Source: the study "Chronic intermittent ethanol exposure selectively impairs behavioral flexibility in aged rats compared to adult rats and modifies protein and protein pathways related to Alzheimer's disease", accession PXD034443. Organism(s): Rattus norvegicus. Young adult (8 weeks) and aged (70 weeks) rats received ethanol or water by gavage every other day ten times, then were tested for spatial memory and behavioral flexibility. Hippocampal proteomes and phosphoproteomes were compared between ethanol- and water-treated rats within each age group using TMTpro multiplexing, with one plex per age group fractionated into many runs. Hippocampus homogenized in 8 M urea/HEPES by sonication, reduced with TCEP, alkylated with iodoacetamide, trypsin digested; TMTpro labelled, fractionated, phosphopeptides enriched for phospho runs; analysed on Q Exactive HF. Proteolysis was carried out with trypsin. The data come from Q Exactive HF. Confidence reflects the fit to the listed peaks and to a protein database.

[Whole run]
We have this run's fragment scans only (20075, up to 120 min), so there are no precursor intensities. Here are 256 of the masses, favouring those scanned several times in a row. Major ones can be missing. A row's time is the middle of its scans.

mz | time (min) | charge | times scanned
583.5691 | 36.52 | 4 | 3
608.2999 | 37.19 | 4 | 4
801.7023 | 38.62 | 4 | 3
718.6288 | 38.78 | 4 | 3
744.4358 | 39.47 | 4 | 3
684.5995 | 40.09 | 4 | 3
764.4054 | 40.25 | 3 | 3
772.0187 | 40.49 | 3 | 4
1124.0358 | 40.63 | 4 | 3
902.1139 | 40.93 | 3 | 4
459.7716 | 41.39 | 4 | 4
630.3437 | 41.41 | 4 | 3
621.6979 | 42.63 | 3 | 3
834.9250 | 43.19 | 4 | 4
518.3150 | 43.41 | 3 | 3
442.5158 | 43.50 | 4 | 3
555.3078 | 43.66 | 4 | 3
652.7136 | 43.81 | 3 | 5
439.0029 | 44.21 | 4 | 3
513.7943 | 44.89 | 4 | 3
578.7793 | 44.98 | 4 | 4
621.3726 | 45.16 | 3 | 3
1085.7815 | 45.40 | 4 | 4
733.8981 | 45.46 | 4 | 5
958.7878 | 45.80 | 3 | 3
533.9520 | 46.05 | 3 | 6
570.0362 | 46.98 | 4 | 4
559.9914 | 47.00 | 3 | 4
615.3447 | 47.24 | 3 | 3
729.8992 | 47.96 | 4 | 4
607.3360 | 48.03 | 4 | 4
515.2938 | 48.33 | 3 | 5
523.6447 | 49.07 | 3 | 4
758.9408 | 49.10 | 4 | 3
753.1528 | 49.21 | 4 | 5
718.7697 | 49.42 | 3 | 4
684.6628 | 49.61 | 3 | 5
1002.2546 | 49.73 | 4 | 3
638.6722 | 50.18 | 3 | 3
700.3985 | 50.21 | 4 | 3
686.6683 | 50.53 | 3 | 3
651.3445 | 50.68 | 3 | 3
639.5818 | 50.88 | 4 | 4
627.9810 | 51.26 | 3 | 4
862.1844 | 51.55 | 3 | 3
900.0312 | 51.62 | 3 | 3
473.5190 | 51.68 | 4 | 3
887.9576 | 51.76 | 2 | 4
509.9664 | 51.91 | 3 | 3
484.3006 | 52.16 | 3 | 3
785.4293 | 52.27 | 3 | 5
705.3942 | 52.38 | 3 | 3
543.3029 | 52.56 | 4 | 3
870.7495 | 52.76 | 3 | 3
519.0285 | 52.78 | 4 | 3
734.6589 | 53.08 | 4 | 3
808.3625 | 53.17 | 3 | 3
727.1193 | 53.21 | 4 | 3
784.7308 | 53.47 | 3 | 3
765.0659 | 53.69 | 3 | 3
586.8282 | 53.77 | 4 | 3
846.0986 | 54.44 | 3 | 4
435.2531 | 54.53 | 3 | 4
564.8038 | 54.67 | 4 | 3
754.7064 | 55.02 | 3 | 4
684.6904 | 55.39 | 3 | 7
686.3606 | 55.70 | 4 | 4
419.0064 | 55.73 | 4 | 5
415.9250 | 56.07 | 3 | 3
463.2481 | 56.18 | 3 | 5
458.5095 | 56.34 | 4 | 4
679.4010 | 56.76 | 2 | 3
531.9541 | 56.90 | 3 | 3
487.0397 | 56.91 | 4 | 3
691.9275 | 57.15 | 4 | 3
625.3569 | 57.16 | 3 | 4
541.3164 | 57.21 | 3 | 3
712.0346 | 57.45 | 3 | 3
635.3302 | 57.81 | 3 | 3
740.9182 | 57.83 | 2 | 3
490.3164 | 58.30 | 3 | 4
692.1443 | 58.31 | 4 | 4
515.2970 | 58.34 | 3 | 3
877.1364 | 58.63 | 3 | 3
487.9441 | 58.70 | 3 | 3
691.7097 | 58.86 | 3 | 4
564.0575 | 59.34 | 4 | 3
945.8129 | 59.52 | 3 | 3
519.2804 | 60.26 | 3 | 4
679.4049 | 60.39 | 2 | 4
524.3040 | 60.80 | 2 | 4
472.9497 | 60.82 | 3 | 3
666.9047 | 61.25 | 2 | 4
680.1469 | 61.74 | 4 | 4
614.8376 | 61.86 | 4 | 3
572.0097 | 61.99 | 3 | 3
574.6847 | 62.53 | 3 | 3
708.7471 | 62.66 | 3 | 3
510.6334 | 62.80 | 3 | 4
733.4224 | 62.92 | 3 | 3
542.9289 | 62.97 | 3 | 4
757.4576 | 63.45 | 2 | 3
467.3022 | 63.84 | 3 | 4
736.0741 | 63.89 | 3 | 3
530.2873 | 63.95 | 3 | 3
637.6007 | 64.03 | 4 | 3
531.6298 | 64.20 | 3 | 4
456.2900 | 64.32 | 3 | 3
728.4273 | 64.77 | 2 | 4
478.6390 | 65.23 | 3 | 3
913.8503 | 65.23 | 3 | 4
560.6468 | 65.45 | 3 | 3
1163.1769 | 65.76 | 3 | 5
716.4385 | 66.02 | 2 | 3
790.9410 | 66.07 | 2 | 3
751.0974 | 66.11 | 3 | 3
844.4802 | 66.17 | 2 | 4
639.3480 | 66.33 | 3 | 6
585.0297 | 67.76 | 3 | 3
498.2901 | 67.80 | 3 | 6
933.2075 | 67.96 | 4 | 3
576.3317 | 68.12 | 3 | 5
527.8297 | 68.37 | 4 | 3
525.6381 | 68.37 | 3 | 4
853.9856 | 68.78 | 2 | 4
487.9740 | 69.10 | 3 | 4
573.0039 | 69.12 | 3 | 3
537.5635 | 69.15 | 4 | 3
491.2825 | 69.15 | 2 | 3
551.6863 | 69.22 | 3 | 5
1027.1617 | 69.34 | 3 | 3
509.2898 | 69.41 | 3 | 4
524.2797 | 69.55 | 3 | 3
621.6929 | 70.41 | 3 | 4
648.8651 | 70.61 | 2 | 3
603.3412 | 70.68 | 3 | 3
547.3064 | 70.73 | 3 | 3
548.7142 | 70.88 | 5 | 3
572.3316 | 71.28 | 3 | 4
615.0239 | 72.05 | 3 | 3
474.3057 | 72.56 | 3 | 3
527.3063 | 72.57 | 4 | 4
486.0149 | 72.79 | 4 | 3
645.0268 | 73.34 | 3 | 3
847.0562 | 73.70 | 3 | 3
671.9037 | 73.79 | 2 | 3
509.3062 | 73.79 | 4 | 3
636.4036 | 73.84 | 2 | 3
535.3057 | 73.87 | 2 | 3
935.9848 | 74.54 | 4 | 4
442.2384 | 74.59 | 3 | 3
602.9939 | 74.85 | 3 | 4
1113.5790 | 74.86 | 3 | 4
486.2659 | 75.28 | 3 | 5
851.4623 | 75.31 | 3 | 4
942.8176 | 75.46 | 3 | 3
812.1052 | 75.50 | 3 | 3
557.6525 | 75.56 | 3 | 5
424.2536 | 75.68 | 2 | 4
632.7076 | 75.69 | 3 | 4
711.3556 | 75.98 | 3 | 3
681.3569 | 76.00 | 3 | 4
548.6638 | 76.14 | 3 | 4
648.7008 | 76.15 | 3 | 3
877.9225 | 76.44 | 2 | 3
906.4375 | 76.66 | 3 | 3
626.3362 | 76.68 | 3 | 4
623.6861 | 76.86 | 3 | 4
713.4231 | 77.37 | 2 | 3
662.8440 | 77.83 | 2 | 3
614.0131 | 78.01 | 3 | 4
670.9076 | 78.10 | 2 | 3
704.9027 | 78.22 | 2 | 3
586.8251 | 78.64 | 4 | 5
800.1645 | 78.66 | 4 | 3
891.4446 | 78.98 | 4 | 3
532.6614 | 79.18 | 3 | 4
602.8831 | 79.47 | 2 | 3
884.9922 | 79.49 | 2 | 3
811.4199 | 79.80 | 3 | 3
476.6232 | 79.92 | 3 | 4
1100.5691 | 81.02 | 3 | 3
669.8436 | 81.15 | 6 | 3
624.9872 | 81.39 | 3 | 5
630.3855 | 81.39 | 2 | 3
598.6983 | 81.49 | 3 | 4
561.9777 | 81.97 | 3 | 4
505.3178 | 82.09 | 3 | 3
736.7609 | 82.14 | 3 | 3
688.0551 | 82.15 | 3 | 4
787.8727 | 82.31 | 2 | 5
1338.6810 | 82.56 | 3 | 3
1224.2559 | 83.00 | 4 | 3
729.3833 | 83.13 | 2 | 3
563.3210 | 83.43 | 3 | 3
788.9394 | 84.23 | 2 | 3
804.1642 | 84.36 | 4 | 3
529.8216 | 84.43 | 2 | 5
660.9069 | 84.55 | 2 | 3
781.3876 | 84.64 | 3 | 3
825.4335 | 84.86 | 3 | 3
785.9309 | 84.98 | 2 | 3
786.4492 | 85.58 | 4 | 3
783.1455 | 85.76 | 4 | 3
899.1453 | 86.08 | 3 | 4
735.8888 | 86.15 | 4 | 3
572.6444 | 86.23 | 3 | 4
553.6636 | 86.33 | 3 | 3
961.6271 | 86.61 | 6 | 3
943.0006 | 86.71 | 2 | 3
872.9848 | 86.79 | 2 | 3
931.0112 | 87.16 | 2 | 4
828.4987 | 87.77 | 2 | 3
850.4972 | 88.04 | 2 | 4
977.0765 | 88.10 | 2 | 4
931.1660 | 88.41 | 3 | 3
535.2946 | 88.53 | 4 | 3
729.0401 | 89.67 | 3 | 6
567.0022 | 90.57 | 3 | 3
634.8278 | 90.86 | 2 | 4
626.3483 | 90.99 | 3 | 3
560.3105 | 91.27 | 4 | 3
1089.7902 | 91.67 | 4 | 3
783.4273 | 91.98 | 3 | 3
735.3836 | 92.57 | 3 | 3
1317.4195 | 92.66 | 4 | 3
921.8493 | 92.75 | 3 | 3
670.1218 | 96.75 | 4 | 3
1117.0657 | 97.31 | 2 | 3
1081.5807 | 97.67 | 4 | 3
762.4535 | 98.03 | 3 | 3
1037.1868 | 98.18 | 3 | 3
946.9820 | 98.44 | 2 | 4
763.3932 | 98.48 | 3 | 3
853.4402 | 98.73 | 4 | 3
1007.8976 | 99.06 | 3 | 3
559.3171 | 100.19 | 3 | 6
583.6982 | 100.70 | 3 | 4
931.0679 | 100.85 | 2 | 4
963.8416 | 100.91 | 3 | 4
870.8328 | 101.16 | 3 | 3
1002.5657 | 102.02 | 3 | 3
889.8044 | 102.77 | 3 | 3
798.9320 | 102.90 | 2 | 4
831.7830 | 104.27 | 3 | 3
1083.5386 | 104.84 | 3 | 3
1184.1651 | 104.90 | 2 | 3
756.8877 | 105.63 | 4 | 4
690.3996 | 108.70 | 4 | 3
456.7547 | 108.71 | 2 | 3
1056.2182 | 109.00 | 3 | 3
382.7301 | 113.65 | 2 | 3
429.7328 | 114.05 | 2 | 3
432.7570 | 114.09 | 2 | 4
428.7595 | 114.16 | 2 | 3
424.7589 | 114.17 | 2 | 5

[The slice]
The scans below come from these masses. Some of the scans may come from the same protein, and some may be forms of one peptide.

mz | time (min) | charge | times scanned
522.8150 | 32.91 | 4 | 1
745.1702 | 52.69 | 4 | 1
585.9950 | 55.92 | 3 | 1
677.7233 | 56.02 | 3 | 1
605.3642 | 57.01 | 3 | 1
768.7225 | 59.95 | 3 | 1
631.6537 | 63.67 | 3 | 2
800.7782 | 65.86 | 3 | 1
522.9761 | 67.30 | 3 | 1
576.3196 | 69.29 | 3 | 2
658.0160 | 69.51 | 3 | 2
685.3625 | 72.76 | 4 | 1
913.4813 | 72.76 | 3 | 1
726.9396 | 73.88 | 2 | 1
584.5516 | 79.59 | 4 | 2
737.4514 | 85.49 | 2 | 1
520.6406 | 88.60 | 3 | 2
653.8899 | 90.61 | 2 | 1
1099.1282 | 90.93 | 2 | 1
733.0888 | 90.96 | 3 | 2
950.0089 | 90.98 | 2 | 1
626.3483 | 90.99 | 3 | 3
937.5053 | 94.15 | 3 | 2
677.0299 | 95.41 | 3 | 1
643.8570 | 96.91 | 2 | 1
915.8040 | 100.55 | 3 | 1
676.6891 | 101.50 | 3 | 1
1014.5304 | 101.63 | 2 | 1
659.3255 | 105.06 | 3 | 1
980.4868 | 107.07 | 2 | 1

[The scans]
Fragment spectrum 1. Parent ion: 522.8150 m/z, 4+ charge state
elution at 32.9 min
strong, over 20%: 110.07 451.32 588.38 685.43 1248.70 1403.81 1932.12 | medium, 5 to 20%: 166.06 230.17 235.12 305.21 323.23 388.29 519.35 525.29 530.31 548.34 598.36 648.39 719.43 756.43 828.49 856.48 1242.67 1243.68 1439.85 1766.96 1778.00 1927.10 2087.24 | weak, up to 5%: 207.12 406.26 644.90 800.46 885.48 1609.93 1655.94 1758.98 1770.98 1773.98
Possible sequences:
1. [+304.2071]-TLEAHK[+304.2071]DPHK[+304.2071] | high
Fragment ions:
| m/z | ion |
|---|---|
| 1403.81 | b7 |
| 685.43 | y3 |
| 588.38 | y2 |
| 451.32 | y1 |
| 110.07 | Imm-H |
| 648.39 | b3 |
| 719.43 | b4 |
| 235.12 | internal-PH |
| 305.21 | intact tag |
| 756.43 | internal-AHK[+304.2071]D |
| 548.34 | internal-K[+304.2071]D |
| 519.35 | b2 |
| 856.48 | b5 |
| 828.49 | a5 |
| 406.26 | b1 |
| 207.12 | internal-PH-28 |
| 800.46 | y4 |
| 644.90 | b6^2+ |

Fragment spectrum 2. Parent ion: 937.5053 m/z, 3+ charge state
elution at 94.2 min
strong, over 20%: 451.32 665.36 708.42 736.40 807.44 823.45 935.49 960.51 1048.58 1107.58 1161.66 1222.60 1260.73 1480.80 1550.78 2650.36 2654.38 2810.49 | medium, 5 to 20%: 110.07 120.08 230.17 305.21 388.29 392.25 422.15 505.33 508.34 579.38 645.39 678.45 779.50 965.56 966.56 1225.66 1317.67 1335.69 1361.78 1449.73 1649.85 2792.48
Possible sequences:
1. [+304.2071]-SIC[+57.0215]AAQILVTNLDFHDEQK[+304.2071] | high
Fragment ions:
| m/z | ion |
|---|---|
| 935.49 | b6 |
| 807.44 | b5 |
| 1048.58 | b7 |
| 736.40 | b4 |
| 2810.49 | parent |
| 960.51 | y5 |
| 823.45 | y4 |
| 1161.66 | b8 |
| 1107.58 | y6 |
| 451.32 | y1 |
| 1550.78 | y10 |
| 1222.60 | y7 |
| 708.42 | y3 |
| 665.36 | b3 |
| 1260.73 | b9 |
| 110.07 | Imm-H |
| 1449.73 | y9 |
| 579.38 | y2 |
| 305.21 | intact tag |
| 1649.85 | y11 |
| 1335.69 | y8 |
| 505.33 | b2 |
| 1317.67 | y8-18 |
| 392.25 | b1 |
| 1361.78 | b10 |
| 120.08 | Imm-F |

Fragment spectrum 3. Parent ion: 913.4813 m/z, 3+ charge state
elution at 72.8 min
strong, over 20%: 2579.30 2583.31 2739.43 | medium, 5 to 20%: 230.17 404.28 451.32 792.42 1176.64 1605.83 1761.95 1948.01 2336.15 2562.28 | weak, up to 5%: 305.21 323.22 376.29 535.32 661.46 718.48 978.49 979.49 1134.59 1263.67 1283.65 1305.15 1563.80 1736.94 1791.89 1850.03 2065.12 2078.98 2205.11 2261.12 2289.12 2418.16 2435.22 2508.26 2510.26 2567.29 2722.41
Possible sequences:
1. [+304.2071]-VMAADADRPMLSPGGSC[+57.0215]GPIK[+304.2071] | fairly high
Fragment ions:
| m/z | ion |
|---|---|
| 451.32 | y1 |
| 404.28 | b1 |
| 792.42 | b5 |
| 1176.64 | y9 |
| 305.21 | intact tag |
| 718.48 | y4 |
| 661.46 | y3 |
| 1134.59 | b8 |
| 535.32 | b2 |
| 1263.67 | y10 |
| 376.29 | a1 |
| 978.49 | b7 |

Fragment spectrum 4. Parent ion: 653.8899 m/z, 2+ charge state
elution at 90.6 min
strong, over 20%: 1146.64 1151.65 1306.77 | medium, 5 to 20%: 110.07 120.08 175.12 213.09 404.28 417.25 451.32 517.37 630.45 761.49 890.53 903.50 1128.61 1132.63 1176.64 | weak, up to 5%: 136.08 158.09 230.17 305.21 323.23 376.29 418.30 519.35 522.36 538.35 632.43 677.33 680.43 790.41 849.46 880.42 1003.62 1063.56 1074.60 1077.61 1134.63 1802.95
Possible sequences:
1. [+304.2071]-VILMELER | high
Fragment ions:
| m/z | ion |
|---|---|
| 1306.77 | parent |
| 175.12 | y1 |
| 890.53 | b5 |
| 630.45 | b3 |
| 404.28 | b1 |
| 903.50 | y7 |
| 417.25 | y3 |
| 517.37 | b2 |
| 761.49 | b4 |
| 305.21 | intact tag |
| 790.41 | y6 |
| 376.29 | a1 |
| 677.33 | y5 |
| 158.09 | y1-17 |
| 1003.62 | b6 |

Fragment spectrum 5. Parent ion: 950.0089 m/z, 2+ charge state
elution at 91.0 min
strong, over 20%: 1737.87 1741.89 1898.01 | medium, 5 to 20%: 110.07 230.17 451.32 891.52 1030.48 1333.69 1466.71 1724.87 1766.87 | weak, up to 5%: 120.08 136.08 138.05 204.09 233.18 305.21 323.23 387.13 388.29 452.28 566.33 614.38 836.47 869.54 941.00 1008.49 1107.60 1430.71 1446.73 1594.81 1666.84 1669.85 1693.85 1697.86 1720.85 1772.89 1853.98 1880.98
Possible sequences:
1. [+304.2071]-FNPETDFLTGK[+304.2071] with a sodium ion in place of a proton (+21.982 Da); the site is not settled | low
Fragment ions:
| m/z | ion |
|---|---|
| 1030.48 | b6 |
| 1333.69 | y9 |
| 451.32 | y1 |
| 120.08 | Imm-F |
| 305.21 | intact tag |
| 566.33 | b2 |
| 1107.60 | y7 |
| 452.28 | b1 |
| 869.54 | y5 |
| 941.00 | parent-18^2+ |

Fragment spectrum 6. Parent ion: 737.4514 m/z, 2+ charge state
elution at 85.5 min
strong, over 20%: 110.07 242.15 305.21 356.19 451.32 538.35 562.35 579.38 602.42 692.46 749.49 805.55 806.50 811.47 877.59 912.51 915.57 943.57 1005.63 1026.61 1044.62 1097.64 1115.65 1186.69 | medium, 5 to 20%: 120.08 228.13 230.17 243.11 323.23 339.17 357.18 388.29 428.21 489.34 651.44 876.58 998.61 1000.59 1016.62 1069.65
Possible sequences:
1. IQNLEALLQK[+304.2071] | high
Fragment ions:
| m/z | ion |
|---|---|
| 451.32 | y1 |
| 692.46 | y3 |
| 579.38 | y2 |
| 356.19 | b3 |
| 242.15 | b2 |
| 805.55 | y4 |
| 1005.63 | y6 |
| 562.35 | y2-17 |
| 305.21 | intact tag |
| 876.58 | y5 |
| 339.17 | b3-17 |
| 428.21 | internal-NLEA |
| 357.18 | internal-NLE |

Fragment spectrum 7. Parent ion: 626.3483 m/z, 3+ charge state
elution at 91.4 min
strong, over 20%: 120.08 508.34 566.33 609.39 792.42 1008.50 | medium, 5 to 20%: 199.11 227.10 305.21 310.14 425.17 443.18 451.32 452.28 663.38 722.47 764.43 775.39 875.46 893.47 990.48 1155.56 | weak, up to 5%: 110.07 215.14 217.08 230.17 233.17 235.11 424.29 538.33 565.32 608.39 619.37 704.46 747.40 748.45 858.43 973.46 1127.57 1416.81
Possible sequences:
1. [+304.2071]-FNPETDFLTGK[+304.2071] | high
Fragment ions:
| m/z | ion |
|---|---|
| 566.33 | b2 |
| 1008.50 | b6 |
| 609.39 | y3 |
| 120.08 | Imm-F |
| 508.34 | y2 |
| 792.42 | b4 |
| 451.32 | y1 |
| 452.28 | b1 |
| 722.47 | y4 |
| 990.48 | b6-18 |
| 893.47 | b5 |
| 1155.56 | b7 |
| 775.39 | b4-17 |
| 227.10 | internal-PE |
| 764.43 | a4 |
| 443.18 | internal-PETD |
| 663.38 | b3 |
| 875.46 | b5-18 |
| 199.11 | internal-PE-28 |
| 305.21 | intact tag |
| 538.33 | a2 |
| 217.08 | internal-TD |
| 704.46 | y4-18 |
| 1127.57 | a7 |
| 215.14 | internal-LT |
| 424.29 | a1 |

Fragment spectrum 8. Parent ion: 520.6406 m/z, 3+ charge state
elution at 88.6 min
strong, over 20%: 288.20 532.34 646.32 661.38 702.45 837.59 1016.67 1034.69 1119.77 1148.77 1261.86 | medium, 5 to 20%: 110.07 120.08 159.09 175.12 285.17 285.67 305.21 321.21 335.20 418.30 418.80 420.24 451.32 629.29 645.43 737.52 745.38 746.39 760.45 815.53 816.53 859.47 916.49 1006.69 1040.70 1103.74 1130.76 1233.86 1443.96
Possible sequences:
1. [+304.2071]-LNLGLVNEDIR | high
Fragment ions:
| m/z | ion |
|---|---|
| 702.45 | b4 |
| 532.34 | b2 |
| 288.20 | y2 |
| 646.32 | y5 |
| 418.30 | b1 |
| 745.38 | y6 |
| 175.12 | y1 |
| 305.21 | intact tag |
| 645.43 | b3 |
| 815.53 | b5 |
| 629.29 | y5-17 |

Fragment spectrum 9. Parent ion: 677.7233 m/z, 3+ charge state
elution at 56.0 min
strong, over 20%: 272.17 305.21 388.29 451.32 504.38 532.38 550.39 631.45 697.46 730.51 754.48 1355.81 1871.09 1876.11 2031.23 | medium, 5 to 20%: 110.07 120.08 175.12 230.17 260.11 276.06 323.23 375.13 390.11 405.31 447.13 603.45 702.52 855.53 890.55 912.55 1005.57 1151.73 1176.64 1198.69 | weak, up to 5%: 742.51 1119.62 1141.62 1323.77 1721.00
Possible sequences:
1. K[+304.2071]VVVC[+57.0215]DNGTGFVK[+304.2071] | high
Fragment ions:
| m/z | ion |
|---|---|
| 631.45 | b3 |
| 451.32 | y1 |
| 550.39 | y2 |
| 532.38 | b2 |
| 730.51 | b4 |
| 754.48 | y4 |
| 697.46 | y3 |
| 305.21 | intact tag |
| 504.38 | a2 |
| 912.55 | y6 |
| 855.53 | y5 |
| 120.08 | Imm-F |
| 1005.57 | b6 |
| 276.06 | internal-C[+57.0215]D |
| 890.55 | b5 |
| 603.45 | a3 |
| 702.52 | a4 |
| 1176.64 | b8 |
| 405.31 | a1 |
| 390.11 | internal-C[+57.0215]DN |
| 447.13 | internal-C[+57.0215]DNG |
| 260.11 | internal-VC[+57.0215] |
| 375.13 | internal-VC[+57.0215]D |
| 1119.62 | b7 |
| 1141.62 | y8 |

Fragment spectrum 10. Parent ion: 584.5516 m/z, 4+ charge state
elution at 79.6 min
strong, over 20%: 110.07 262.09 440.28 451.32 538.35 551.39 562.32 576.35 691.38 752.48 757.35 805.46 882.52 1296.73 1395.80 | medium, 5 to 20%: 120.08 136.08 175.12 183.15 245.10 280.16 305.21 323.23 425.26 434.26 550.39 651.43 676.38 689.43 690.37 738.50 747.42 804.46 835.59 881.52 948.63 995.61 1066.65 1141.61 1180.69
Possible sequences:
1. [+304.2071]-C[+57.0215]EYPAAC[+57.0215]NALETLLIHR | fairly high
Fragment ions:
| m/z | ion |
|---|---|
| 110.07 | Imm-H |
| 752.48 | y6 |
| 538.35 | y4 |
| 757.35 | b3 |
| 305.21 | intact tag |
| 175.12 | y1 |
| 425.26 | y3 |
| 651.43 | y5 |
| 881.52 | y7 |
| 136.08 | Imm-Y |

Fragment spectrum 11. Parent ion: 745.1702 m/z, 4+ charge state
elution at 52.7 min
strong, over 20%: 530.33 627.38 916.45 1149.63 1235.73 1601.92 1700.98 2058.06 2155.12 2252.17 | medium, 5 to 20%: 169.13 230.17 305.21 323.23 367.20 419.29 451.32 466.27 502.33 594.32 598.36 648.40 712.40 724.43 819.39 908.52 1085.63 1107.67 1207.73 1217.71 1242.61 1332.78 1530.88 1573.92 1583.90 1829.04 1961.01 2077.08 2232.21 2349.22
Possible sequences:
1. [+304.2071]-EK[+304.2071]GPSQPPTAVQPSGPVNM[+15.9949]K[+304.2071] | high
Fragment ions:
| m/z | ion |
|---|---|
| 1235.73 | b6 |
| 1601.92 | b10 |
| 1700.98 | b11 |
| 1149.63 | y8 |
| 1829.04 | b12 |
| 712.40 | y3 |
| 1530.88 | b9 |
| 451.32 | y1 |
| 908.52 | y5 |
| 1217.71 | b6-18 |
| 1085.63 | y8-64 |
| 1583.90 | b10-18 |
| 1207.73 | a6 |
| 305.21 | intact tag |
| 594.32 | internal-PPTAVQ |
| 648.40 | y3-64 |
| 1107.67 | b5 |
| 1332.78 | b7 |
| 598.36 | y2 |
| 1573.92 | a10 |
| 466.27 | internal-PPTAV |
| 367.20 | internal-PPTA |

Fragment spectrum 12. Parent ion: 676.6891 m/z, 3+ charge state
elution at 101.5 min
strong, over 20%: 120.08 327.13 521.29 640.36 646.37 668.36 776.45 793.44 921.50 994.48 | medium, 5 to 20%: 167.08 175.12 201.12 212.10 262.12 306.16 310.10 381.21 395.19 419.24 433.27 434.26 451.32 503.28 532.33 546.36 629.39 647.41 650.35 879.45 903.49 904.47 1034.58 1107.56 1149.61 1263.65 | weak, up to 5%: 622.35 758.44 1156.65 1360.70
Possible sequences:
1. [+304.2071]-ESFPNDLQFNILMR | high
Fragment ions:
| m/z | ion |
|---|---|
| 668.36 | b3 |
| 793.44 | y6 |
| 921.50 | y7 |
| 994.48 | b6 |
| 327.13 | internal-PND |
| 521.29 | b2 |
| 640.36 | a3 |
| 120.08 | Imm-F |
| 646.37 | y5 |
| 650.35 | b3-18 |
| 904.47 | y7-17 |
| 1034.58 | y8 |
| 434.26 | b1 |
| 175.12 | y1 |
| 212.10 | internal-PN |
| 419.24 | y3 |
| 1149.61 | y9 |
| 1263.65 | y10 |
| 306.16 | y2 |
| 503.28 | b2-18 |
| 532.33 | y4 |
| 1107.56 | b7 |
| 262.12 | internal-FN |
| 879.45 | b5 |
| 1360.70 | y11 |

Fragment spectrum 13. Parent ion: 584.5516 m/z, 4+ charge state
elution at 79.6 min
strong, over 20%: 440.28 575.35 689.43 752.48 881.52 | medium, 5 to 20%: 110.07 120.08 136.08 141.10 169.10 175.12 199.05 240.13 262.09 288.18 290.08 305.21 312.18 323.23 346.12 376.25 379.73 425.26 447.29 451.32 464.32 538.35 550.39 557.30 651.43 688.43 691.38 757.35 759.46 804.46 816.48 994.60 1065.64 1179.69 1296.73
Same precursor as scan 10 and at about the same time. Recurring here: that scan's b3, y1, y3, y4, y5, y6 and y7.
Possible sequences:
1. [+304.2071]-C[+57.0215]EYPAAC[+57.0215]NALETLLIHR | high
Fragment ions:
| m/z | ion |
|---|---|
| 881.52 | y7 |
| 752.48 | y6 |
| 110.07 | Imm-H |
| 757.35 | b3 |
| 538.35 | y4 |
| 994.60 | y8 |
| 175.12 | y1 |
| 425.26 | y3 |
| 651.43 | y5 |
| 1065.64 | y9 |
| 312.18 | y2 |
| 1179.69 | y10 |
| 240.13 | internal-PAA |
| 136.08 | Imm-Y |
| 346.12 | internal-AC[+57.0215]N |
| 305.21 | intact tag |

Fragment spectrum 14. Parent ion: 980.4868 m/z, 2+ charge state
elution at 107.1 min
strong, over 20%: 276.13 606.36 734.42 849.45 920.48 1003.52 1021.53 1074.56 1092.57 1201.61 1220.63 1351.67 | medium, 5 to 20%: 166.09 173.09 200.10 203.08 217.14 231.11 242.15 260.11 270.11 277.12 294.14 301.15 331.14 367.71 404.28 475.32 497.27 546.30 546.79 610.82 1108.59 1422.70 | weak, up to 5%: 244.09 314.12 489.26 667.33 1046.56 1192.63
Possible sequences:
1. [+304.2071]-VAMQDATAQMAMLQF | high
Fragment ions:
| m/z | ion |
|---|---|
| 1074.56 | b8-18 |
| 1021.53 | b7 |
| 1003.52 | b7-18 |
| 920.48 | b6 |
| 849.45 | b5 |
| 1351.67 | b10 |
| 1092.57 | b8 |
| 1220.63 | b9 |
| 276.13 | y2-18 |
| 606.36 | b3 |
| 734.42 | b4 |
| 277.12 | y2-17 |
| 475.32 | b2 |
| 404.28 | b1 |
| 242.15 | internal-LQ |
| 1422.70 | b11 |
| 331.14 | internal-AMQ |
| 301.15 | internal-TAQ |
| 294.14 | y2 |
| 200.10 | internal-AQ |
| 203.08 | internal-AM |
| 166.09 | y1 |
| 260.11 | internal-MQ |
| 173.09 | internal-AT |
| 244.09 | internal-QD |
| 1192.63 | a9 |

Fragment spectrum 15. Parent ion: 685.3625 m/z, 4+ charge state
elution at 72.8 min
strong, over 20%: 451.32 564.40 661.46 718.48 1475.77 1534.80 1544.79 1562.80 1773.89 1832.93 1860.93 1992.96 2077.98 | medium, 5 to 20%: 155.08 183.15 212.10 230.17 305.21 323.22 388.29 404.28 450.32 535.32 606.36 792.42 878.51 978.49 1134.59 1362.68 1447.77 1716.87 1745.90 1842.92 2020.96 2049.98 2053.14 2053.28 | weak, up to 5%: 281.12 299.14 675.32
Same neutral mass as scan 3, in a different charge state and at about the same time. Shared peaks include that scan's b1, b2, b5, b7, b8, y1, y3 and y4.
Possible sequences:
1. [+304.2071]-VMAADADRPMLSPGGSC[+57.0215]GPIK[+304.2071] | high
Fragment ions:
| m/z | ion |
|---|---|
| 1562.80 | b12 |
| 451.32 | y1 |
| 661.46 | y3 |
| 718.48 | y4 |
| 1475.77 | b11 |
| 1773.89 | b15 |
| 1544.79 | b12-18 |
| 2077.98 | b18 |
| 564.40 | y2 |
| 1860.93 | b16 |
| 1534.80 | a12 |
| 1832.93 | a16 |
| 1992.96 | a17 |
| 1716.87 | b14 |
| 1842.92 | b16-18 |
| 1447.77 | a11 |
| 155.08 | internal-PG |
| 2020.96 | b17 |
| 1362.68 | b10 |
| 404.28 | b1 |
| 792.42 | b5 |
| 1134.59 | b8 |
| 2049.98 | a18 |
| 305.21 | intact tag |
| 606.36 | b3 |
| 1745.90 | a15 |
| 535.32 | b2 |
| 212.10 | internal-PGG |
| 978.49 | b7 |
| 878.51 | y5 |
| 299.14 | internal-SPGG |

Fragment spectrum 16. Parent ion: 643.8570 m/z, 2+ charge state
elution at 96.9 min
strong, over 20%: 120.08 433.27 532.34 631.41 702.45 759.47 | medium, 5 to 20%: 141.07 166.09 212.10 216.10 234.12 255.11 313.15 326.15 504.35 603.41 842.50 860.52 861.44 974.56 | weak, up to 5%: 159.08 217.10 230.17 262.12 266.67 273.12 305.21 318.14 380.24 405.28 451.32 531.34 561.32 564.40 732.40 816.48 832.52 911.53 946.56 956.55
Possible sequences:
1. [+304.2071]-QVVAGTNFF | high
Fragment ions:
| m/z | ion |
|---|---|
| 631.41 | b3 |
| 120.08 | Imm-F |
| 532.34 | b2 |
| 702.45 | b4 |
| 433.27 | b1 |
| 759.47 | b5 |
| 974.56 | b7 |
| 234.12 | internal-NF-28 |
| 842.50 | b6-18 |
| 860.52 | b6 |
| 313.15 | y2 |
| 504.35 | a2 |
| 603.41 | a3 |
| 255.11 | internal-GTN-18 |
| 166.09 | y1 |
| 216.10 | internal-TN |
| 141.07 | internal-GT-18 |
| 159.08 | internal-GT |
| 262.12 | internal-NF |
| 405.28 | a1 |
| 832.52 | a6 |
| 305.21 | intact tag |
| 956.55 | b7-18 |
| 946.56 | a7 |
| 273.12 | internal-GTN |

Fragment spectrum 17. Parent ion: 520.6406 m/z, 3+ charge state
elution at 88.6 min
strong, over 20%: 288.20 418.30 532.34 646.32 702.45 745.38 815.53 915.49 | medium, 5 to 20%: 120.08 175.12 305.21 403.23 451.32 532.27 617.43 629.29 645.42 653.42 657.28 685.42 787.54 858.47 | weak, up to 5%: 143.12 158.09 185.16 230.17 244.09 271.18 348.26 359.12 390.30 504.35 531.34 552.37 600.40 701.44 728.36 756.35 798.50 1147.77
Same precursor as scan 8 and at about the same time. The peaks in common include scan 8's b2, b3, b4, b5, y1, y2, y5 and y6.
Possible sequences:
1. [+304.2071]-LNLGLVNEDIR | high
Fragment ions:
| m/z | ion |
|---|---|
| 702.45 | b4 |
| 532.34 | b2 |
| 288.20 | y2 |
| 646.32 | y5 |
| 745.38 | y6 |
| 815.53 | b5 |
| 418.30 | b1 |
| 915.49 | y8 |
| 645.42 | b3 |
| 175.12 | y1 |
| 858.47 | y7 |
| 629.29 | y5-17 |
| 787.54 | a5 |
| 305.21 | intact tag |
| 532.27 | y4 |
| 685.42 | b4-17 |
| 617.43 | a3 |
| 403.23 | y3 |
| 390.30 | a1 |
| 359.12 | internal-NED |
| 504.35 | a2 |
| 271.18 | y2-17 |
| 244.09 | internal-NE |
| 728.36 | y6-17 |
| 158.09 | y1-17 |
| 798.50 | b5-17 |

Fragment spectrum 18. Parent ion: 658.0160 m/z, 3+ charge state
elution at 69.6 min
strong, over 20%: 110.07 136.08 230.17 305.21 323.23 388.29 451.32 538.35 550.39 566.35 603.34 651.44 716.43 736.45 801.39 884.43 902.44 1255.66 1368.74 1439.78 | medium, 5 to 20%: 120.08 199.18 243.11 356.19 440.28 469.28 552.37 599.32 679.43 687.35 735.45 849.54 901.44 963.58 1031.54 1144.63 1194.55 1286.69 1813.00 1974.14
Possible sequences:
1. [+304.2071]-YMSNTYEQLSK[+304.2071] | high
Fragment ions:
| m/z | ion |
|---|---|
| 451.32 | y1 |
| 538.35 | y2 |
| 136.08 | Imm-Y |
| 305.21 | intact tag |
| 651.44 | y3 |
| 599.32 | b2 |
| 440.28 | a1 |
| 901.44 | b5 |
| 1286.69 | y8 |

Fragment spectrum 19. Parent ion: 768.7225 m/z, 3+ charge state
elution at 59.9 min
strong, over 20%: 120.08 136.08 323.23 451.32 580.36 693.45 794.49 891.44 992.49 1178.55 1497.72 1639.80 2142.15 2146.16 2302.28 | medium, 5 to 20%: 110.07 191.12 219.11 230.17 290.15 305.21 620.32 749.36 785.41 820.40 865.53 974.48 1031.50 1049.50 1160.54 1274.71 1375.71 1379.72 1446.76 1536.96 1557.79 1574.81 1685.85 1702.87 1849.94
Possible sequences:
1. [+304.2071]-DAEEAATGEC[+57.0215]TATLEK[+304.2071] | high
Fragment ions:
| m/z | ion |
|---|---|
| 891.44 | b6 |
| 580.36 | y2 |
| 451.32 | y1 |
| 992.49 | b7 |
| 794.49 | y4 |
| 1178.55 | b9 |
| 693.45 | y3 |
| 820.40 | b5 |
| 1031.50 | b8-18 |
| 974.48 | b7-18 |
| 305.21 | intact tag |
| 865.53 | y5 |
| 620.32 | b3 |
| 1049.50 | b8 |
| 1160.54 | b9-18 |
| 749.36 | b4 |

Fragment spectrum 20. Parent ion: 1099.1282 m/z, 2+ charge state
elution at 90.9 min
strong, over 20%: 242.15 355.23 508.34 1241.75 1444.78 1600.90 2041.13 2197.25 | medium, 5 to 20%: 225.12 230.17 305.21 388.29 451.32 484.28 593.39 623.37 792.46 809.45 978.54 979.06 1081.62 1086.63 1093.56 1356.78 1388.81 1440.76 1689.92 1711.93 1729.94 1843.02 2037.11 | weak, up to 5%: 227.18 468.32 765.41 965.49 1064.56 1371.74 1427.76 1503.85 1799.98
Possible sequences:
1. LQLLEPFDK[+304.2071]WDGK[+304.2071] | high
Fragment ions:
| m/z | ion |
|---|---|
| 1600.90 | y8 |
| 242.15 | b2 |
| 2197.25 | parent |
| 355.23 | b3 |
| 508.34 | y2 |
| 1241.75 | y5 |
| 1729.94 | y9 |
| 1093.56 | internal-PFDK[+304.2071]WD |
| 809.45 | y4 |
| 1689.92 | b11 |
| 623.37 | y3 |
| 1711.93 | y9-18 |
| 1843.02 | y10 |
| 1356.78 | y6 |
| 451.32 | y1 |
| 305.21 | intact tag |
| 792.46 | internal-PFDK[+304.2071] |
| 1388.81 | b9 |
| 225.12 | b2-17 |
| 484.28 | internal-QLLE |
| 1503.85 | y7 |
| 227.18 | internal-LL |
| 468.32 | b4 |

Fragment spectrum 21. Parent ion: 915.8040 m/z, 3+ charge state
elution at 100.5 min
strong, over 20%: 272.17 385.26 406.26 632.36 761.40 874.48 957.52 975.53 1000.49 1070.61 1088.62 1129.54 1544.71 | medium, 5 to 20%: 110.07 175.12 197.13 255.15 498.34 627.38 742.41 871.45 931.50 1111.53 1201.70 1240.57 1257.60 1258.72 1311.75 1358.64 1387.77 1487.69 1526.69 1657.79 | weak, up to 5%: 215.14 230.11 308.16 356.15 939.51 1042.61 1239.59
Possible sequences:
1. [+304.2071]-TPEELTILGETQEEEDEILPR | high
Fragment ions:
| m/z | ion |
|---|---|
| 957.52 | b6-18 |
| 761.40 | b4 |
| 975.53 | b6 |
| 272.17 | y2 |
| 1544.71 | y13 |
| 874.48 | b5 |
| 406.26 | b1 |
| 1070.61 | b7-18 |
| 385.26 | y3 |
| 1129.54 | y9 |
| 1088.62 | b7 |
| 632.36 | b3 |
| 1000.49 | y8 |
| 1201.70 | b8 |
| 1358.64 | y11 |
| 627.38 | y5 |
| 175.12 | y1 |
| 871.45 | y7 |
| 1657.79 | y14 |
| 1257.60 | y10 |
| 742.41 | y6 |
| 1526.69 | y13-18 |
| 498.34 | y4 |
| 1240.57 | y10-17 |
| 1487.69 | y12 |
| 1387.77 | b10 |
| 197.13 | internal-LT-18 |
| 255.15 | y2-17 |
| 1258.72 | b9 |
| 1111.53 | y9-18 |
| 230.11 | internal-TQ |
| 356.15 | internal-PEE |
| 1239.59 | y10-18 |
| 215.14 | internal-LT |

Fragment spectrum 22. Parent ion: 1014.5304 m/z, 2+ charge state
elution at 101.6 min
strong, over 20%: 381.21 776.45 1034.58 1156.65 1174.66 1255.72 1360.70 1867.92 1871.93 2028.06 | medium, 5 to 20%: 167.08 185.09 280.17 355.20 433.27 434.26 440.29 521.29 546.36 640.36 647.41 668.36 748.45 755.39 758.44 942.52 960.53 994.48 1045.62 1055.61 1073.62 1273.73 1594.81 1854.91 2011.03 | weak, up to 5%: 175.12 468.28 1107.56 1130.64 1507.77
The same neutral mass as scan 12, in a different charge state and at about the same time. Shared peaks include that scan's b1, b2, b3, b6, b7, y1, y8 and y11.
Possible sequences:
1. [+304.2071]-ESFPNDLQFNILMR | fairly high
Fragment ions:
| m/z | ion |
|---|---|
| 2028.06 | parent |
| 1034.58 | y8 |
| 1360.70 | y11 |
| 1594.81 | y13 |
| 668.36 | b3 |
| 994.48 | b6 |
| 434.26 | b1 |
| 521.29 | b2 |
| 640.36 | a3 |
| 175.12 | y1 |
| 1507.77 | y12 |
| 1107.56 | b7 |

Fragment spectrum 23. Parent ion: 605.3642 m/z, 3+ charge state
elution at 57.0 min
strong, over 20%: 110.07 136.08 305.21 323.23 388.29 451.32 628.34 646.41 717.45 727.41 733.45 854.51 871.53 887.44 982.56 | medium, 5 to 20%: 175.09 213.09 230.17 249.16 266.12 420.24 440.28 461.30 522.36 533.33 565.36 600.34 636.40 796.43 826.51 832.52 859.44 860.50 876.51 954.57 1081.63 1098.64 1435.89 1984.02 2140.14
Possible sequences:
1. [+304.2071]-DILAHQVPNAK[+304.2071] | high
Fragment ions:
| m/z | ion |
|---|---|
| 733.45 | y4 |
| 110.07 | Imm-H |
| 717.45 | b4 |
| 982.56 | b6 |
| 854.51 | b5 |
| 305.21 | intact tag |
| 451.32 | y1 |
| 646.41 | b3 |
| 522.36 | y2 |
| 826.51 | a5 |
| 533.33 | b2 |
| 636.40 | y3 |
| 954.57 | a6 |
| 420.24 | b1 |
| 832.52 | y5 |
| 266.12 | internal-HQ |
| 1081.63 | b7 |

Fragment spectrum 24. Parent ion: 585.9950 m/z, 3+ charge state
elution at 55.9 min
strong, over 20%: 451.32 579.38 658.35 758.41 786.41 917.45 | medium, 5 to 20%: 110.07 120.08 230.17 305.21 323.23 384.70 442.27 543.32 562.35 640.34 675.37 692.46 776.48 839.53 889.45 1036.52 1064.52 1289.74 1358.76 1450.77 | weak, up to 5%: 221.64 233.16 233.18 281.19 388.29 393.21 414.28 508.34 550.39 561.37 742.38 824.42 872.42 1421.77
Possible sequences:
1. [+304.2071]-HTDQMFLQK[+304.2071] | high
Fragment ions:
| m/z | ion |
|---|---|
| 786.41 | b4 |
| 658.35 | b3 |
| 451.32 | y1 |
| 917.45 | b5 |
| 579.38 | y2 |
| 758.41 | a4 |
| 692.46 | y3 |
| 562.35 | y2-17 |
| 110.07 | Imm-H |
| 120.08 | Imm-F |
| 889.45 | a5 |
| 442.27 | b1 |
| 839.53 | y4 |
| 305.21 | intact tag |
| 384.70 | b4-18^2+ |
| 1064.52 | b6 |
| 1036.52 | a6 |
| 640.34 | b3-18 |
| 543.32 | b2 |
| 561.37 | y2-18 |
| 221.64 | b1^2+ |
| 414.28 | a1 |

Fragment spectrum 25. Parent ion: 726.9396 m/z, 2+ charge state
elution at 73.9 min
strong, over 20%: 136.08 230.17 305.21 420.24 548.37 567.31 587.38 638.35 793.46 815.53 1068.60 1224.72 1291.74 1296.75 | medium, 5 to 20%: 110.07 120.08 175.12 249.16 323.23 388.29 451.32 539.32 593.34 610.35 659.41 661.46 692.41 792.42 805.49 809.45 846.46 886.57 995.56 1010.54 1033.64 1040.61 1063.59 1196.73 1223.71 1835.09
Possible sequences:
1. [+304.2071]-DFAPGK[+304.2071]PL | high
Fragment ions:
| m/z | ion |
|---|---|
| 815.53 | y5 |
| 638.35 | b3 |
| 1224.72 | b6 |
| 420.24 | b1 |
| 567.31 | b2 |
| 587.38 | internal-PGK[+304.2071] |
| 305.21 | intact tag |
| 1196.73 | a6 |
| 610.35 | a3 |
| 886.57 | y6 |
| 1033.64 | y7 |
| 792.42 | b5 |
| 539.32 | a2 |
| 661.46 | y3 |
| 120.08 | Imm-F |

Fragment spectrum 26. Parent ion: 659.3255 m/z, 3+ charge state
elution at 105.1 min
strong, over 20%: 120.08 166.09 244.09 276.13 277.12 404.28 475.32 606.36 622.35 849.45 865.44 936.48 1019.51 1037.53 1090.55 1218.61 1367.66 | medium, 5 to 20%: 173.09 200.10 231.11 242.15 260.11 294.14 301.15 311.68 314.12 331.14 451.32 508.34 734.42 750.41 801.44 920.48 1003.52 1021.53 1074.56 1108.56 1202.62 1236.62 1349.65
Against scan 14, the neutral mass is about 16.00 Da heavier. The peaks in common include that scan's b1, b2, y1 and y2. Moved by the same mass: scan 14's b3 to 622.35, b4 to 750.41, b5 to 865.44, b6 to 936.48, b7 to 1037.53.
Possible sequences:
1. [+304.2071]-VAM[+15.9949]QDATAQMAMLQF | high
Fragment ions:
| m/z | ion |
|---|---|
| 475.32 | b2 |
| 120.08 | Imm-F |
| 1019.51 | b7-18 |
| 865.44 | b5 |
| 404.28 | b1 |
| 1090.55 | b8-18 |
| 1037.53 | b7 |
| 936.48 | b6 |
| 276.13 | y2-18 |
| 622.35 | b3 |
| 166.09 | y1 |
| 277.12 | y2-17 |
| 1367.66 | b10 |
| 1218.61 | b9-18 |
| 244.09 | internal-QD |
| 750.41 | b4 |
| 1349.65 | b10-18 |
| 242.15 | internal-LQ |
| 331.14 | internal-AQM |
| 801.44 | b5-64 |
| 1108.56 | b8 |
| 294.14 | y2 |
| 301.15 | internal-TAQ |
| 200.10 | internal-AQ |
| 173.09 | internal-AT |
| 260.11 | internal-QM |
| 1236.62 | b9 |

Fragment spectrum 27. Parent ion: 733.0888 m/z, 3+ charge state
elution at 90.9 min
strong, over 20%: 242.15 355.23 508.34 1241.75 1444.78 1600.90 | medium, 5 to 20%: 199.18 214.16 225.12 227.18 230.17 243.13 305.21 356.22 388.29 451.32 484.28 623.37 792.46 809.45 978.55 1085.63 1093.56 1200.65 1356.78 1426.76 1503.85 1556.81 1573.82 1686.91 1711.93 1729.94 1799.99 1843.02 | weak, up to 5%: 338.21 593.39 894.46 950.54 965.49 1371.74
The same neutral mass as scan 20, at another charge and at about the same time. Recurring here: that scan's y3, y4, y5, y6, y7, y8, y9 and y10.
Possible sequences:
1. LQLLEPFDK[+304.2071]WDGK[+304.2071] | high
Fragment ions:
| m/z | ion |
|---|---|
| 1600.90 | y8 |
| 242.15 | b2 |
| 355.23 | b3 |
| 508.34 | y2 |
| 1241.75 | y5 |
| 623.37 | y3 |
| 809.45 | y4 |
| 1093.56 | internal-PFDK[+304.2071]WD |
| 1729.94 | y9 |
| 225.12 | b2-17 |
| 1711.93 | y9-18 |
| 792.46 | internal-PFDK[+304.2071] |
| 1356.78 | y6 |
| 1843.02 | y10 |
| 1503.85 | y7 |
| 199.18 | internal-LL-28 |
| 227.18 | internal-LL |
| 305.21 | intact tag |
| 243.13 | internal-LE |
| 451.32 | y1 |
| 214.16 | a2 |
| 978.55 | y11^2+ |
| 356.22 | internal-LLE |
| 484.28 | internal-QLLE |
| 338.21 | b3-17 |

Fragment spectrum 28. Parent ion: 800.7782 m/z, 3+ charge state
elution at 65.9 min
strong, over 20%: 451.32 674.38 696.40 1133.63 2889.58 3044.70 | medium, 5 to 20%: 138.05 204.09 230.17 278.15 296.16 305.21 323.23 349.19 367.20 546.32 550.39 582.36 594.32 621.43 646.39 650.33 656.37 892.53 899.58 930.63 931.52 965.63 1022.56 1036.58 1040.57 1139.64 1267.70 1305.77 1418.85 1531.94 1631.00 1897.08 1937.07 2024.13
Possible sequences:
1. [+304.2071]-GPSQPPTAVQPSGPVNMK[+304.2071] | high
Fragment ions:
| m/z | ion |
|---|---|
| 674.38 | b4 |
| 1133.63 | y8 |
| 451.32 | y1 |
| 696.40 | y3 |
| 656.37 | b4-18 |
| 594.32 | internal-PPTAVQ |
| 1040.57 | b8 |
| 582.36 | y2 |
| 892.53 | y5 |
| 646.39 | a4 |
| 1139.64 | b9 |
| 278.15 | internal-PPT-18 |
| 367.20 | internal-PPTA |
| 546.32 | b3 |
| 1022.56 | b8-18 |
| 1267.70 | b10 |
| 296.16 | internal-PPT |
| 1036.58 | y7 |
| 305.21 | intact tag |

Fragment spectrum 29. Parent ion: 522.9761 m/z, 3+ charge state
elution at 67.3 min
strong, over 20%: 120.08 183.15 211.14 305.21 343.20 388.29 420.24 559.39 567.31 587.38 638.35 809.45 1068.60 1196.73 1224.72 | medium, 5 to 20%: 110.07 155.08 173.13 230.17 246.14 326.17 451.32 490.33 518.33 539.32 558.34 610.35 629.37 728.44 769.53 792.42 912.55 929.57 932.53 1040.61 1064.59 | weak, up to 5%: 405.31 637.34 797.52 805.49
Against scan 25, the neutral mass is about 114.04 Da heavier. Shared peaks include scan 25's b1, b2, b3, b5 and b6. Moved by the same mass: that scan's y5 to 929.57 (y6 here).
Possible sequences:
1. [+304.2071]-DFAPGK[+304.2071]PLN | high
Fragment ions:
| m/z | ion |
|---|---|
| 1224.72 | b6 |
| 638.35 | b3 |
| 183.15 | internal-PL-28 |
| 567.31 | b2 |
| 587.38 | internal-PGK[+304.2071] |
| 211.14 | internal-PL |
| 343.20 | y3 |
| 420.24 | b1 |
| 1196.73 | a6 |
| 305.21 | intact tag |
| 120.08 | Imm-F |
| 610.35 | a3 |
| 246.14 | y2 |
| 539.32 | a2 |
| 929.57 | y6 |
| 490.33 | internal-GK[+304.2071] |
| 155.08 | internal-PG |
| 326.17 | y3-17 |
| 792.42 | b5 |
| 912.55 | y6-17 |
| 797.52 | internal-PGK[+304.2071]PL |

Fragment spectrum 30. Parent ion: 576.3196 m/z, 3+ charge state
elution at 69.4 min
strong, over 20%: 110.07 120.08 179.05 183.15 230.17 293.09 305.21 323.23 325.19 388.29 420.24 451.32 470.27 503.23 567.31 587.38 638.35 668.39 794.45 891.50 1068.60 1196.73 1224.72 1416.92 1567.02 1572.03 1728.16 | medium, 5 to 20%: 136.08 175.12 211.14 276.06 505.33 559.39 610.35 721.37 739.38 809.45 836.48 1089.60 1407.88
Relative to scan 29, the neutral mass is about 160.03 Da heavier. Recurring here: that scan's b1, b2, b3 and b6. Shifted by that mass: scan 29's y3 to 503.23 (y4 here), y6 to 1089.60 (y7 here).
Possible sequences:
1. [+304.2071]-DFAPGK[+304.2071]PLNC[+57.0215] | high
Fragment ions:
| m/z | ion |
|---|---|
| 1224.72 | b6 |
| 638.35 | b3 |
| 120.08 | Imm-F |
| 567.31 | b2 |
| 305.21 | intact tag |
| 420.24 | b1 |
| 587.38 | internal-PGK[+304.2071] |
| 293.09 | y2 |
| 1196.73 | a6 |
| 503.23 | y4 |
| 325.19 | internal-PLN |
| 179.05 | y1 |
| 1089.60 | y7 |
| 610.35 | a3 |
| 276.06 | y2-17 |

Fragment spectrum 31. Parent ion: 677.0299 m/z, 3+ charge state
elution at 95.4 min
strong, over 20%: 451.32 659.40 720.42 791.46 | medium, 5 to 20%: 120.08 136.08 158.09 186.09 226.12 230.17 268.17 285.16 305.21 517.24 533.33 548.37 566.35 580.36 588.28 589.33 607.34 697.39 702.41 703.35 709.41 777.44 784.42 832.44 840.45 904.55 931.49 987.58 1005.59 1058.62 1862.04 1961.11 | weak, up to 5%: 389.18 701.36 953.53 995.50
Possible sequences:
1. NAVIPQYQALFSMDK[+304.2071] | high
Fragment ions:
| m/z | ion |
|---|---|
| 451.32 | y1 |
| 120.08 | Imm-F |
| 285.16 | b3 |
| 566.35 | y2 |
| 136.08 | Imm-Y |
| 784.42 | y4 |
| 186.09 | b2 |
| 931.49 | y5 |
| 697.39 | y3 |
| 158.09 | a2 |
| 305.21 | intact tag |
| 588.28 | internal-PQYQA |
| 517.24 | internal-PQYQ |
| 389.18 | internal-PQY |
| 701.36 | internal-PQYQAL |

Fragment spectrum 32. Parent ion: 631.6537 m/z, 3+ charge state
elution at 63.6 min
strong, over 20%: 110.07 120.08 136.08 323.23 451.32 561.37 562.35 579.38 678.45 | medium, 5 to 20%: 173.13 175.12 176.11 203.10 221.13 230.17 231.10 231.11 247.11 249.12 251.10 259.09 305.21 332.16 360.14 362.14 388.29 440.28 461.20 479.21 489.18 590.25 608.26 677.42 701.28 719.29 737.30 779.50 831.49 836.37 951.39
Possible sequences:
1. FTTEEEVDYTVQK[+304.2071] | high
Fragment ions:
| m/z | ion |
|---|---|
| 579.38 | y2 |
| 451.32 | y1 |
| 136.08 | Imm-Y |
| 562.35 | y2-17 |
| 120.08 | Imm-F |
| 561.37 | y2-18 |
| 678.45 | y3 |
| 305.21 | intact tag |
| 221.13 | a2 |
| 737.30 | b6 |
| 951.39 | b8 |
| 231.10 | internal-TE |
| 259.09 | internal-EE |
| 360.14 | internal-TEE |
| 719.29 | b6-18 |
| 779.50 | y4 |
| 489.18 | internal-TEEE |
| 249.12 | b2 |
| 590.25 | b5-18 |
| 608.26 | b5 |
| 332.16 | b3-18 |
| 231.11 | b2-18 |
| 461.20 | b4-18 |
| 836.37 | b7 |
| 203.10 | internal-TT |
| 479.21 | b4 |

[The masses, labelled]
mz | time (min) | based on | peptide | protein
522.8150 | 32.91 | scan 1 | [+304.2071]-TLEAHK[+304.2071]DPHK[+304.2071] | Clasp2
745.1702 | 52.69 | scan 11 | [+304.2071]-EK[+304.2071]GPSQPPTAVQPSGPVNM[+15.9949]K[+304.2071] | Akap2
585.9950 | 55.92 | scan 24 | [+304.2071]-HTDQMFLQK[+304.2071] | Ppm1f
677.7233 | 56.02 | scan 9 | K[+304.2071]VVVC[+57.0215]DNGTGFVK[+304.2071] | Actr2
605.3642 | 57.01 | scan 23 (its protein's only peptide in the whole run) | [+304.2071]-DILAHQVPNAK[+304.2071] | Nop53 (rests on one peptide)
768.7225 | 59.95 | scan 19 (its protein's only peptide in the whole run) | [+304.2071]-DAEEAATGEC[+57.0215]TATLEK[+304.2071] | Kng1 (rests on one peptide)
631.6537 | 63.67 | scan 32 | FTTEEEVDYTVQK[+304.2071] | Nfs1
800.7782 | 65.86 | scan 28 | [+304.2071]-GPSQPPTAVQPSGPVNMK[+304.2071] | Akap2
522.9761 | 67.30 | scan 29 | [+304.2071]-DFAPGK[+304.2071]PLN | Aco2
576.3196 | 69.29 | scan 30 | [+304.2071]-DFAPGK[+304.2071]PLNC[+57.0215] | Aco2
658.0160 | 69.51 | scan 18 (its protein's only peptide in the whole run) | [+304.2071]-YMSNTYEQLSK[+304.2071] | Usp4 (rests on one peptide)
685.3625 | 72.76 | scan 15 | [+304.2071]-VMAADADRPMLSPGGSC[+57.0215]GPIK[+304.2071] | Gtf2i
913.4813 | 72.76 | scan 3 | [+304.2071]-VMAADADRPMLSPGGSC[+57.0215]GPIK[+304.2071] | Gtf2i
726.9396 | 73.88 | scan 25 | [+304.2071]-DFAPGK[+304.2071]PL | Aco2
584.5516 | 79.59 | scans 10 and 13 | [+304.2071]-C[+57.0215]EYPAAC[+57.0215]NALETLLIHR | Aldh18a1
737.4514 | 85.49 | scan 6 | IQNLEALLQK[+304.2071] | Eea1
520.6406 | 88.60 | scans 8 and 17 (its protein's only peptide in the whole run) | [+304.2071]-LNLGLVNEDIR | Smcr8 (rests on one peptide)
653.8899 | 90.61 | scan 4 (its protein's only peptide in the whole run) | [+304.2071]-VILMELER | Bfar (rests on one peptide)
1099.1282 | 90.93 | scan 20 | LQLLEPFDK[+304.2071]WDGK[+304.2071] | Aco2
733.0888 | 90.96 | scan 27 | LQLLEPFDK[+304.2071]WDGK[+304.2071] | Aco2
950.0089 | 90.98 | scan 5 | [+304.2071]-FNPETDFLTGK[+304.2071] + a sodium ion in place of a proton (+21.982 Da) (site open) (only a guess) | Aco2, if the peptide is right
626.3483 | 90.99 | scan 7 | [+304.2071]-FNPETDFLTGK[+304.2071] | Aco2
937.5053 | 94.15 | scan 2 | [+304.2071]-SIC[+57.0215]AAQILVTNLDFHDEQK[+304.2071] | Aldh18a1
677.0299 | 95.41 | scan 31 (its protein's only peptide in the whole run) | NAVIPQYQALFSMDK[+304.2071] | Clpx (rests on one peptide)
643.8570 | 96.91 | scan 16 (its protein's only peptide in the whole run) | [+304.2071]-QVVAGTNFF | Cstb (rests on one peptide)
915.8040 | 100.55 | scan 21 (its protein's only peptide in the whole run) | [+304.2071]-TPEELTILGETQEEEDEILPR | Clcn6 (rests on one peptide)
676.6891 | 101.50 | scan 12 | [+304.2071]-ESFPNDLQFNILMR | Clasp2
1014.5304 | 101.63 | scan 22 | [+304.2071]-ESFPNDLQFNILMR | Clasp2
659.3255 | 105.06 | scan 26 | [+304.2071]-VAM[+15.9949]QDATAQMAMLQF | Aco2
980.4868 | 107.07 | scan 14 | [+304.2071]-VAMQDATAQMAMLQF | Aco2

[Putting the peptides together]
- Scans 1, 12 and 22: 2 peptides of CLIP-associating protein 2 (Clasp2, Q99JD4). These scans cover residues 758-771 and 1140-1149 of its 1286 residues.
- Scans 2, 10 and 13: 2 peptides of Delta-1-pyrroline-5-carboxylate synthase (Aldh18a1, A0A8I6AAN3). These scans cover residues 181-199 and 606-622 of its 795 residues.
- Scans 7, 14, 20, 25, 26, 27, 29 and 30: 6 peptides of Aconitate hydratase, mitochondrial (Aco2, Q9ER34). These scans cover residues 96-110, 507-517, 565-577 and 731-740 of its 780 residues. Scan 5 may belong here too.
- Scans 11 and 28: 2 peptides of A-kinase anchor protein 2 (Akap2, Q5U301). These scans cover residues 663-682 of its 870 residues.